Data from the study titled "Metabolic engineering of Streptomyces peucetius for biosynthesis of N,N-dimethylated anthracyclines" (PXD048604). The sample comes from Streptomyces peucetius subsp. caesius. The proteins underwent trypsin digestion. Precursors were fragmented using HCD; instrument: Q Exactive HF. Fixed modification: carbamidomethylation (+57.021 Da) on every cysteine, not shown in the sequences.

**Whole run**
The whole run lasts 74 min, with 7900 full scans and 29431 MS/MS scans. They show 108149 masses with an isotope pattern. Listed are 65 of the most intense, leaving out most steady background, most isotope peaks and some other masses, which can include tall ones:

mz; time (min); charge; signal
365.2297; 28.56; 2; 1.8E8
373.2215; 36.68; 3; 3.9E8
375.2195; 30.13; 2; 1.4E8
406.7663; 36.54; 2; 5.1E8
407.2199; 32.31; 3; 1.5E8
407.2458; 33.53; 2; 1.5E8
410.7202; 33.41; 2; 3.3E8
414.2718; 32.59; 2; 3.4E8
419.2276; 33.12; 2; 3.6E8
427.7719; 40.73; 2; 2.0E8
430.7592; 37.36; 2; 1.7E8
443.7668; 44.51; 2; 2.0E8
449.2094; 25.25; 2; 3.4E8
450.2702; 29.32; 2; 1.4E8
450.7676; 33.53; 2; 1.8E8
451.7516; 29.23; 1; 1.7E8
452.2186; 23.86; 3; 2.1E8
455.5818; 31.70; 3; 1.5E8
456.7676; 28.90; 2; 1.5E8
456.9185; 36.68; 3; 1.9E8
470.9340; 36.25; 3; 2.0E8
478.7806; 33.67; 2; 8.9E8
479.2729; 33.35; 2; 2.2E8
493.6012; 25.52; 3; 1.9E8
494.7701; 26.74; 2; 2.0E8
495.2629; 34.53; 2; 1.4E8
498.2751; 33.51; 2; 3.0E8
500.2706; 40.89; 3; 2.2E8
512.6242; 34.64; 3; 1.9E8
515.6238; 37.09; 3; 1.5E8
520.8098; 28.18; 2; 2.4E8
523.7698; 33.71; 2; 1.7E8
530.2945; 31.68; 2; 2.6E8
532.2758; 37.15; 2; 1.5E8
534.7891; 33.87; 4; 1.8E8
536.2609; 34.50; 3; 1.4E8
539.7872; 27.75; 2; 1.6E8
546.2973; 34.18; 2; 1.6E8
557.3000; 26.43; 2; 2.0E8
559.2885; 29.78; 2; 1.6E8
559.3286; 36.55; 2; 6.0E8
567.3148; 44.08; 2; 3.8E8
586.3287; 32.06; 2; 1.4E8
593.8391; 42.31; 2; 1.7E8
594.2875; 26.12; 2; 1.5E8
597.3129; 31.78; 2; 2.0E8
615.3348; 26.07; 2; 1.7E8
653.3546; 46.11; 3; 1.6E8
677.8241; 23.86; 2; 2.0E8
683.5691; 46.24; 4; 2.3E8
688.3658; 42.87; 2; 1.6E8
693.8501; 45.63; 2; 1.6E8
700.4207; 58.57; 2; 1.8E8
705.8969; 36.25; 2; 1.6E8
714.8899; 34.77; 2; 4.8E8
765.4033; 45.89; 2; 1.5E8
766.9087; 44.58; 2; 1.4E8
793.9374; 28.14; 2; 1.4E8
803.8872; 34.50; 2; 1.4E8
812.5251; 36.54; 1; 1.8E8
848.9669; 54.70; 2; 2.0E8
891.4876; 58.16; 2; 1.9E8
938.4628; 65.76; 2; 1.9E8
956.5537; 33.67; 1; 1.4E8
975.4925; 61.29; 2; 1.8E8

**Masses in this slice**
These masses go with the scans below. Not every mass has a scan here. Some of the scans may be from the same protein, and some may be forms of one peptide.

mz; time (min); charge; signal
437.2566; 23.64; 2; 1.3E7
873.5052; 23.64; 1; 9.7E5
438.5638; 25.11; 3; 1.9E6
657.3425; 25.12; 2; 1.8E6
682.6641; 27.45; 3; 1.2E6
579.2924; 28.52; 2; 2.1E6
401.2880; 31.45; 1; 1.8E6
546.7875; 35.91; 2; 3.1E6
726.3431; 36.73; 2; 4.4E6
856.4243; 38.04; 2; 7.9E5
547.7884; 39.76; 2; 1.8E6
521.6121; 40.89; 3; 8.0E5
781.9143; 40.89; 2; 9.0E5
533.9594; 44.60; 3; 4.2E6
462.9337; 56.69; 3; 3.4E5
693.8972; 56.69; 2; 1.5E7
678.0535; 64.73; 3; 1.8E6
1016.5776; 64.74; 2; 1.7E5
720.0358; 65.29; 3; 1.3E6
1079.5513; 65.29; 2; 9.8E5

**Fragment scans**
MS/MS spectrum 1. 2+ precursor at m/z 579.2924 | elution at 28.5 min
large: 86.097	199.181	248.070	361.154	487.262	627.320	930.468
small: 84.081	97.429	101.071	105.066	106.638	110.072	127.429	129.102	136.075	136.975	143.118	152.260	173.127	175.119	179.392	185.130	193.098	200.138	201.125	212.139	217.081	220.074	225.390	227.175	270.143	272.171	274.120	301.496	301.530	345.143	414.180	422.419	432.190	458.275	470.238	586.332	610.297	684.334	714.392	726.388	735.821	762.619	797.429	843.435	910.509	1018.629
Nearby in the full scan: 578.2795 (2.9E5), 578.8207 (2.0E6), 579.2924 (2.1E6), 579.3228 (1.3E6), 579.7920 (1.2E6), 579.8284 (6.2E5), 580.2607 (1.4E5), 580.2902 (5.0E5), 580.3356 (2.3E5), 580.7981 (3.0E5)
Ion assignments:
y(1): 175.12
y(2): 272.17
y(6): 627.32
y(7): 726.39
y(8): 797.43
y(9): 910.51
b(2): 248.07
b(3): 361.15
b(4): 432.19
b(4)-H2O: 414.18
b(6)-H2O: 610.30
a(2): 220.07
internal LA: 185.13
internal CL: 274.12
immonium L/I: 86.10
Best candidate: SCLAVPGSNPR
Probability: 0.99
Next best: none in contention
Source protein: CoA ester lyase (OGH68_31135, A0ABY6IEN8)
Likely also present: LISEQVPSGAR (2+), giving b(2) 227.18, y(5) 487.26, y(6) 586.33, y(7) 714.39, y(8) 843.44, y(9) 930.47

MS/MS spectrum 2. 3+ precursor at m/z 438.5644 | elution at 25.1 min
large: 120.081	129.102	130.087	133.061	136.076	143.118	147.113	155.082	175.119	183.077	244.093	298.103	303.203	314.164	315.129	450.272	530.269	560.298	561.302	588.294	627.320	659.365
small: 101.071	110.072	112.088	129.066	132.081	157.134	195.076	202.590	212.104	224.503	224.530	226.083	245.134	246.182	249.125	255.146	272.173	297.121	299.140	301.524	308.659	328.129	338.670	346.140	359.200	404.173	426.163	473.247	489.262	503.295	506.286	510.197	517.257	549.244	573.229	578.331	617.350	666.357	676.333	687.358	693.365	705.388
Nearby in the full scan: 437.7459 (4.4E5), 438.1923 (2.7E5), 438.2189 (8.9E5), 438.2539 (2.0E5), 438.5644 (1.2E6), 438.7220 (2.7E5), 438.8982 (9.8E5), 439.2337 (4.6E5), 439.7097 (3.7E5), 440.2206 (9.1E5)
Compared with scan 1, this peptide measures about 156.10 Da heavier. Shared peaks include scan 1's y(1), y(2) and y(6). Shifted by that mass: scan 1's b(2) to 404.17 (b(3) here), b(3) to 517.26 (b(4) here), b(4) to 588.29 (b(5) here).
Ion assignments:
y(1): 175.12
y(2): 272.17
y(4): 473.25
y(5): 530.27
y(6): 627.32
y(6)++: 314.16
b(3): 404.17
b(3)++: 202.59
b(4): 517.26
b(5): 588.29
b(6): 687.36
y(2)-NH3: 255.15
a(4): 489.26
a(5): 560.30
a(6): 659.37
immonium R-NH3: 112.09
Best candidate: RSCLAVPGSNPR
Probability: 0.99
Next best: none in contention
Source protein: CoA ester lyase (OGH68_31135, A0ABY6IEN8)

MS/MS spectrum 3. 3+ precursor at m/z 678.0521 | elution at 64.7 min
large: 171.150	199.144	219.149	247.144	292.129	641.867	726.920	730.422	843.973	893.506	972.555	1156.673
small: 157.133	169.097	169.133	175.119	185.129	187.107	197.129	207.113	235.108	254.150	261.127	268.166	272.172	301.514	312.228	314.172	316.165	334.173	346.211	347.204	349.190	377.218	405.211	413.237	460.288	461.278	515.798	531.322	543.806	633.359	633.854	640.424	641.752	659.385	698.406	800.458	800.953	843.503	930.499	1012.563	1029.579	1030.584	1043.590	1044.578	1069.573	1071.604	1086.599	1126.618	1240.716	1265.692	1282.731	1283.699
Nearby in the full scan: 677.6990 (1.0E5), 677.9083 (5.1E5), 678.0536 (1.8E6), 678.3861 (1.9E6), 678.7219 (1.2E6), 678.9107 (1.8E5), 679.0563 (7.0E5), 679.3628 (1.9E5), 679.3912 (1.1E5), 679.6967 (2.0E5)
Ion assignments:
y(1): 175.12
y(2): 272.17
y(5): 640.42
y(8): 1029.58
y(9): 1086.60
y(9)++: 543.81
y(11): 1282.73
y(11)++: 641.87
y(12)++: 698.41
y(13)++: 726.92
y(14)++: 800.46
y(15)++: 843.97
y(16)++: 893.51
b(2): 247.14
b(3): 346.21
y(8)-NH3: 1012.56
y(9)-NH3: 1069.57
y(11)-NH3: 1265.69
y(11)-NH3++: 633.36
a(2): 219.15
internal VS-H2O: 169.10
internal PV-CO: 169.13
internal VS: 187.11
internal PV: 197.13
internal SF-CO: 207.11
internal SF: 235.11
internal PVG: 254.15
internal GLP: 268.17
internal SFG: 292.13
internal SFGL: 405.21
y(14)++ isotope: 800.95
y(8) isotope: 1030.58
Best candidate: VFVSFGLPVGPYEVIRPR
Probability: 0.99
Next best: none in contention

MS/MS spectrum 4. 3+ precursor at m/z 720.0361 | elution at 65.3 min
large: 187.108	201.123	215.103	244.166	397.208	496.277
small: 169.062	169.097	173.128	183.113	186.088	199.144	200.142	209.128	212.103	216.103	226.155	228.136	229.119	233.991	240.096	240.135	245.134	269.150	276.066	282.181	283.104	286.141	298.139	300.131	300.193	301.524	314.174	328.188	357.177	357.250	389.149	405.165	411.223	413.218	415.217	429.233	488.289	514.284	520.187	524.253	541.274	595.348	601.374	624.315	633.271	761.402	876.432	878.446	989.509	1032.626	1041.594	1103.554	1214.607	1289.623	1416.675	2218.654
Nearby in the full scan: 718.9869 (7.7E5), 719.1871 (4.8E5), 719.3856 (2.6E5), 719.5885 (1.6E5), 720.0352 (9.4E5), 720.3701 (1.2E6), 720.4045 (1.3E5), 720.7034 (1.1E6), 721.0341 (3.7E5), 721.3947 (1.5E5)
Ion assignments:
y(2): 244.17
y(3): 357.25
y(4): 488.29
y(5): 601.37
y(6): 761.40
y(7): 876.43
y(8): 989.51
y(9): 1103.55
b(2): 215.10
b(3): 314.17
b(4): 415.22
b(5): 514.28
y(2)-H2O: 226.16
b(4)-H2O: 397.21
b(5)-H2O: 496.28
b(6)-H2O: 595.35
a(2): 187.11
internal VT-CO: 173.13
internal VT-H2O: 183.11
internal GQ: 186.09
internal VV: 199.14
internal VT: 201.12
internal NL: 228.14
internal VE: 229.12
internal IM: 245.13
internal DC: 276.07
internal VVT-H2O: 282.18
internal VEG: 286.14
internal GQN: 300.13
internal VVT: 300.19
internal VVE: 328.19
internal VEGA: 357.18
internal LDC: 389.15
internal CIM: 405.17
internal TVVE: 429.23
internal DCIM: 520.19
b(2) isotope: 216.10
Best candidate: DVVTVVEGAGQNLDCIMLPK
Probability: 0.99
Next best: none in contention
Source protein: CoA ester lyase (OGH68_31135, A0ABY6IEN8)

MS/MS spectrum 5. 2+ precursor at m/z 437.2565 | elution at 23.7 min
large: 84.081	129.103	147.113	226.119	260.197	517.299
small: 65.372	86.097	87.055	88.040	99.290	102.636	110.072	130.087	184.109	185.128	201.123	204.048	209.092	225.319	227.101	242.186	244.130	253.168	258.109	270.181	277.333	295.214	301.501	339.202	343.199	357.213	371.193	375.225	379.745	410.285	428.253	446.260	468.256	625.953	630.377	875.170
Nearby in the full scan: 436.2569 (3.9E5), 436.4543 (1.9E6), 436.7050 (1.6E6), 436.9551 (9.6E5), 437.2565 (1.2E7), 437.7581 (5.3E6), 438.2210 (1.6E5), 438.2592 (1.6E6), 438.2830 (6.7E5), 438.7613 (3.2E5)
Ion assignments:
y(1): 147.11
y(2): 260.20
y(3): 375.23
y(4): 446.26
y(5): 517.30
y(6): 630.38
y(7)++: 379.75
b(2): 244.13
b(3): 357.21
b(4): 428.25
y(1)-H2O: 129.10
y(1)-NH3: 130.09
y(2)-H2O: 242.19
b(2)-H2O: 226.12
b(2)-NH3: 227.10
b(3)-H2O: 339.20
a(1): 88.04
internal LA: 185.13
internal AAD: 258.11
internal LAAD: 371.19
immonium K-NH3: 84.08
immonium L/I: 86.10
Best candidate: DKLAADLK
Probability: 0.90
Next best: none in contention
Source protein: Helix-turn-helix domain-containing protein (OGH68_08015, A0ABY6I597)

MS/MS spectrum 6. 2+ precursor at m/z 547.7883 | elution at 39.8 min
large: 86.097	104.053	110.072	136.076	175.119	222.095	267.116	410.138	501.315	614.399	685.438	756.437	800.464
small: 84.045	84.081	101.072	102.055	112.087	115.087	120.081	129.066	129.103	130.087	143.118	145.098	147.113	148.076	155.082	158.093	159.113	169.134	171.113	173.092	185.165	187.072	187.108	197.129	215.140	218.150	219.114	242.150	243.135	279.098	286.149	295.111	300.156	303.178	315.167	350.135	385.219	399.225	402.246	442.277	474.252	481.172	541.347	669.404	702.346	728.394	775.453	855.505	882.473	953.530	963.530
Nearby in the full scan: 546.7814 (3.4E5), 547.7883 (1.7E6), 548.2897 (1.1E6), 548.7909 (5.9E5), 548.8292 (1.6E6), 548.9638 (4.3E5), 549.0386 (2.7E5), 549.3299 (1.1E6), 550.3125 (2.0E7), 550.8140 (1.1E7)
Ion assignments:
y(1): 175.12
y(3): 303.18
y(4): 402.25
y(5): 501.32
y(6): 614.40
y(7): 685.44
y(8): 800.46
y(9): 963.53
b(2): 295.11
b(3): 410.14
b(4): 481.17
y(1)-NH3: 158.09
y(3)-NH3: 286.15
y(4)-NH3: 385.22
a(2): 267.12
internal GA-CO: 101.07
internal GA: 129.07
internal DA: 187.07
internal YD: 279.10
internal DAI: 300.16
internal YDA: 350.14
internal DAIV: 399.23
immonium L/I: 86.10
immonium M: 104.05
immonium R-NH3: 112.09
immonium Y: 136.08
Best candidate: MYDAIVVGAR
Probability: 0.99
Next best: none in contention

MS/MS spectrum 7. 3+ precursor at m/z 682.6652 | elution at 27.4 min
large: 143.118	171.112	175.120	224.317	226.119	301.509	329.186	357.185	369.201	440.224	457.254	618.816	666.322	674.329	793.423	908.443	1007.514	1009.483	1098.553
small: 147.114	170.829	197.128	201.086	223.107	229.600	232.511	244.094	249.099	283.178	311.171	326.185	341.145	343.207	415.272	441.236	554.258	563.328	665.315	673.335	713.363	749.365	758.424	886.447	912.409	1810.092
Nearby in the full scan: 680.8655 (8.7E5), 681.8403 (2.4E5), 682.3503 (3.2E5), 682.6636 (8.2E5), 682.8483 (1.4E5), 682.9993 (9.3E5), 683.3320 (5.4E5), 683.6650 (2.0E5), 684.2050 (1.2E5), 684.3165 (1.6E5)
Ion assignments: nothing assigned
Best candidate: not identified

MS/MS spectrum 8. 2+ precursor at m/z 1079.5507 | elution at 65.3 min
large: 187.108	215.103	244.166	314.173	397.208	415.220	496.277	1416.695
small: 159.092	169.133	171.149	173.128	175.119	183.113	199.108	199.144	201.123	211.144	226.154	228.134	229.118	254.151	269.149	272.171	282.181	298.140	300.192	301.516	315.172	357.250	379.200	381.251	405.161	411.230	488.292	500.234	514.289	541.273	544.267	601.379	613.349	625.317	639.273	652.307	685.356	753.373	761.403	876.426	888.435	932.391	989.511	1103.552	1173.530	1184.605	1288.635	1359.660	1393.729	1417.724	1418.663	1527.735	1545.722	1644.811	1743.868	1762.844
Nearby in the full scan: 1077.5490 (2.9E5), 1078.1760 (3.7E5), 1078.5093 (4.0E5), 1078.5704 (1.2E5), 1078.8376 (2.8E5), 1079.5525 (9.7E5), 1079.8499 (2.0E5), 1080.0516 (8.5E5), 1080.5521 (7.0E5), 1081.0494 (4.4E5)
The same neutral mass as scan 4, in a different charge state and at about the same time. Recurring here: that scan's y(2), y(3), y(4), y(5), y(6), y(7), y(8) and y(9).
Ion assignments:
y(2): 244.17
y(3): 357.25
y(4): 488.29
y(5): 601.38
y(6): 761.40
y(7): 876.43
y(8): 989.51
y(9): 1103.55
y(11): 1288.64
y(12): 1359.66
y(13): 1416.70
y(14): 1545.72
y(15): 1644.81
y(16): 1743.87
b(2): 215.10
b(3): 314.17
b(4): 415.22
b(5): 514.29
b(6): 613.35
y(2)-H2O: 226.15
y(14)-H2O: 1527.74
b(4)-H2O: 397.21
b(5)-H2O: 496.28
a(2): 187.11
internal VV-CO: 171.15
internal VT-CO: 173.13
internal VT-H2O: 183.11
internal VV: 199.14
internal VT: 201.12
internal LP: 211.14
internal NL: 228.13
internal VE: 229.12
internal VVT-H2O: 282.18
internal VVT: 300.19
internal CIM: 405.16
Best candidate: DVVTVVEGAGQNLDCIMLPK
Probability: 0.99
Next best: none in contention
Source protein: CoA ester lyase (OGH68_31135, A0ABY6IEN8)

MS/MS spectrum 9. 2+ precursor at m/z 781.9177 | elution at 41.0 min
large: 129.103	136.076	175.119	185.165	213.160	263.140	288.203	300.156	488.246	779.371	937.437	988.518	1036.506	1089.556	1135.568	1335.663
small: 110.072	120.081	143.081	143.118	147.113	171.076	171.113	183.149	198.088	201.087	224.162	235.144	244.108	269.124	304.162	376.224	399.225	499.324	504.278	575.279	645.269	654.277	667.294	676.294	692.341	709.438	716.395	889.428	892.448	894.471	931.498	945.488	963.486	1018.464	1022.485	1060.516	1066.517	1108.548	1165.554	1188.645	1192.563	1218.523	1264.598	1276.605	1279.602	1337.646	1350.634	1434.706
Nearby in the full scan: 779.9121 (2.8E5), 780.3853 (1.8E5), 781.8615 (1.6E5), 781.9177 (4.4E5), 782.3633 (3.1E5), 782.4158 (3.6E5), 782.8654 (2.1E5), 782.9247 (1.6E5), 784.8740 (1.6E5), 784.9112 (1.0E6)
Ion assignments:
y(1): 175.12
y(2): 288.20
y(4): 504.28
y(8): 937.44
y(9): 1036.51
y(10): 1135.57
y(11): 1264.60
y(12): 1335.66
y(13): 1434.71
b(8)++: 399.23
internal VAE: 300.16
immonium F: 120.08
Best candidate: KVAEVVGNFDTDLR
Probability: 0.99
Next best: none in contention

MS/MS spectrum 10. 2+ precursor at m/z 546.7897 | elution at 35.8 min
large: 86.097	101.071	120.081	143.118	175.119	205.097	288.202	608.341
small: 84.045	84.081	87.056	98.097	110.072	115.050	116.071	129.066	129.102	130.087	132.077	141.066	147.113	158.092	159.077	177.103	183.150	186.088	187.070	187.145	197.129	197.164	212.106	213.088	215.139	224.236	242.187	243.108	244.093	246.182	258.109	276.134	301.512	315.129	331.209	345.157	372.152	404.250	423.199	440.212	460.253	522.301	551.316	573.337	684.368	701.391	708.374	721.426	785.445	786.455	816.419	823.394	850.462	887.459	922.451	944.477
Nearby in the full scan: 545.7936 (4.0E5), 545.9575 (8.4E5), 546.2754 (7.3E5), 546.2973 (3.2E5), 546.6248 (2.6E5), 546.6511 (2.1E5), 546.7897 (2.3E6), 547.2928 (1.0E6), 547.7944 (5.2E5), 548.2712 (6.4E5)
Ion assignments:
y(1): 147.11
y(2): 246.18
y(4): 404.25
y(5): 551.32
y(6): 608.34
y(7): 721.43
y(8): 850.46
b(2): 115.05
b(3): 243.11
b(4): 372.15
y(1)-H2O: 129.10
y(1)-NH3: 130.09
a(2): 87.06
internal GQE: 315.13
immonium E-H2O: 84.05
immonium K-NH3: 84.08
immonium L/I: 86.10
immonium Q: 101.07
immonium F: 120.08
Best candidate: GGQELGFSAVK
Probability: 0.99
Next best: none in contention

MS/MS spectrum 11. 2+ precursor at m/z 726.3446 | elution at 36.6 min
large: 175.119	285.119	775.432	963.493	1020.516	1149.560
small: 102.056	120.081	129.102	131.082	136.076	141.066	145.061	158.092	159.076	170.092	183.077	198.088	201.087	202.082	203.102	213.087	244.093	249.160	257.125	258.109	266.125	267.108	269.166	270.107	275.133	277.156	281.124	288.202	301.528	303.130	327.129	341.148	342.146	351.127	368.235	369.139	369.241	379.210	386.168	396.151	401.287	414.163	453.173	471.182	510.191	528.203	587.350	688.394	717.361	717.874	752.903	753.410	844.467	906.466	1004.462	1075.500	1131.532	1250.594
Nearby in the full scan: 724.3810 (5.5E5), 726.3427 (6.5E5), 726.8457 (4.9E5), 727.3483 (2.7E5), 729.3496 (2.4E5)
Ion assignments:
y(1): 175.12
y(2): 288.20
y(3): 401.29
y(5): 587.35
y(6): 688.39
y(7): 775.43
y(8): 906.47
y(9): 963.49
y(10): 1020.52
y(11): 1149.56
y(12): 1250.59
b(2): 145.06
b(3): 202.08
b(4): 303.13
y(1)-NH3: 158.09
y(7)-H2O++: 379.21
b(4)-H2O: 285.12
b(5)-H2O: 414.16
b(6)-H2O: 471.18
b(7)-H2O: 528.20
a(4): 275.13
internal GT-CO: 131.08
internal GT-H2O: 141.07
internal GT: 159.08
internal EGG: 244.09
immonium E: 102.06
Best candidate: SGGTEGGMSTGELLR
Probability: 0.99
Next best: none in contention

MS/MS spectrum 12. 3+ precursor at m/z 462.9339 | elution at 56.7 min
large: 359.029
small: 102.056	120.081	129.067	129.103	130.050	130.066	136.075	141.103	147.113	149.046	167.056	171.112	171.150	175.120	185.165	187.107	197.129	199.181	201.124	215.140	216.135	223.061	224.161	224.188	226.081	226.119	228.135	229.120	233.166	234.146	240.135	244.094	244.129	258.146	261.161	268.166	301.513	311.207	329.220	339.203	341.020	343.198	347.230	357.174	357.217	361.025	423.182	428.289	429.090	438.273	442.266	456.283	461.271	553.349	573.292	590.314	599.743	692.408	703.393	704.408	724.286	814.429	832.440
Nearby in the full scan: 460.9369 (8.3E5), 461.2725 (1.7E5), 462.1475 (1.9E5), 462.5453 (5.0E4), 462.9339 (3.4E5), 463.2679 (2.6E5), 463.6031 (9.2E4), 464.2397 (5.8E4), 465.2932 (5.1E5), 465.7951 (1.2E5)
Ion assignments:
y(1): 147.11
y(2): 234.15
y(3): 347.23
y(4): 461.27
y(5): 590.31
y(6): 703.39
y(7): 832.44
b(2): 171.11
b(3): 258.15
b(4): 357.22
b(5): 456.28
y(1)-H2O: 129.10
y(2)-H2O: 216.14
y(3)-H2O: 329.22
y(5)-NH3: 573.29
y(6)-H2O++: 343.20
y(7)-H2O: 814.43
b(3)-H2O: 240.14
b(4)-H2O: 339.20
b(5)-H2O: 438.27
a(5): 428.29
internal GSV-H2O: 226.12
internal GSV: 244.13
immonium E: 102.06
Best candidate: LGSVVVEIENLSK
Probability: 0.99
Next best: none in contention

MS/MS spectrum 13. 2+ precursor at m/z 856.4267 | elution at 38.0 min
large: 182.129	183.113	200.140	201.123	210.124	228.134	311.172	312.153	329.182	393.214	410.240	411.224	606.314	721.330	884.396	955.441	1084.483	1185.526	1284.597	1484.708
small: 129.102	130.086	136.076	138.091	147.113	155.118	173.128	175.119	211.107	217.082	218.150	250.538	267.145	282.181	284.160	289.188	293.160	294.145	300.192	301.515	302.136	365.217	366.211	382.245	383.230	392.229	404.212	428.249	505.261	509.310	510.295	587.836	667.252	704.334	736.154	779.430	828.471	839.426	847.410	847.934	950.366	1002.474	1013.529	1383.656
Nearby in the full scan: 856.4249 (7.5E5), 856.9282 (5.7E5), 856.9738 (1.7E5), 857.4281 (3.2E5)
Ion assignments:
y(1): 147.11
y(2): 218.15
y(3): 289.19
y(4): 404.21
y(5): 505.26
y(6): 606.31
y(7): 721.33
y(8): 884.40
y(9): 955.44
y(10): 1084.48
y(11): 1185.53
y(12): 1284.60
y(13): 1383.66
y(14): 1484.71
b(2): 228.13
b(3): 329.18
b(4): 428.25
y(1)-H2O: 129.10
y(1)-NH3: 130.09
y(2)-NH3: 201.12
b(2)-H2O: 210.12
b(2)-NH3: 211.11
b(3)-H2O: 311.17
b(3)-NH3: 312.15
b(4)-H2O: 410.24
b(4)-NH3: 411.22
b(5)-H2O: 509.31
b(5)-NH3: 510.30
a(2): 200.14
p-H2O++: 847.41
internal DT: 217.08
internal VTV-H2O: 282.18
internal VTV: 300.19
internal TEA: 302.14
immonium Y: 136.08
Best candidate: QVTVVTEAYDTTDAAK
Probability: 0.99
Next best: none in contention

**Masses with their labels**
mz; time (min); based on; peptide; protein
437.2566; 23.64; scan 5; DKLAADLK; Helix-turn-helix domain-containing protein (A0ABY6I597)
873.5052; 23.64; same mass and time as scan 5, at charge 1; DKLAADLK; Helix-turn-helix domain-containing protein (A0ABY6I597)
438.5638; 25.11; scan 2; RSCLAVPGSNPR; CoA ester lyase (A0ABY6IEN8)
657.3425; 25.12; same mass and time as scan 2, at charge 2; RSCLAVPGSNPR; CoA ester lyase (A0ABY6IEN8)
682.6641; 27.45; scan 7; no label; -
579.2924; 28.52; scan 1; SCLAVPGSNPR; CoA ester lyase (A0ABY6IEN8)
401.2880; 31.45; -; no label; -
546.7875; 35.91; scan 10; GGQELGFSAVK; -
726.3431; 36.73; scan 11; SGGTEGGMSTGELLR; -
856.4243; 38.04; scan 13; QVTVVTEAYDTTDAAK; -
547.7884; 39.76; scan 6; MYDAIVVGAR; -
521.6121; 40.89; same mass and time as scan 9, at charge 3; KVAEVVGNFDTDLR; -
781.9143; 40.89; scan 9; KVAEVVGNFDTDLR; -
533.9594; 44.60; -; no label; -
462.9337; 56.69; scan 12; LGSVVVEIENLSK; -
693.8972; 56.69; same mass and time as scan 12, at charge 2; LGSVVVEIENLSK; -
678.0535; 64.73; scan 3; VFVSFGLPVGPYEVIRPR; -
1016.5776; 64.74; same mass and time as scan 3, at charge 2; VFVSFGLPVGPYEVIRPR; -
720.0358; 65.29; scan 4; DVVTVVEGAGQNLDCIMLPK; CoA ester lyase (A0ABY6IEN8)
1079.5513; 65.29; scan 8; DVVTVVEGAGQNLDCIMLPK; CoA ester lyase (A0ABY6IEN8)

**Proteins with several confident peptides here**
- Scans 1, 2, 4 and 8: 3 peptides of CoA ester lyase (OGH68_31135, A0ABY6IEN8). These scans cover residues 12-23 and 85-104 of its 321 residues.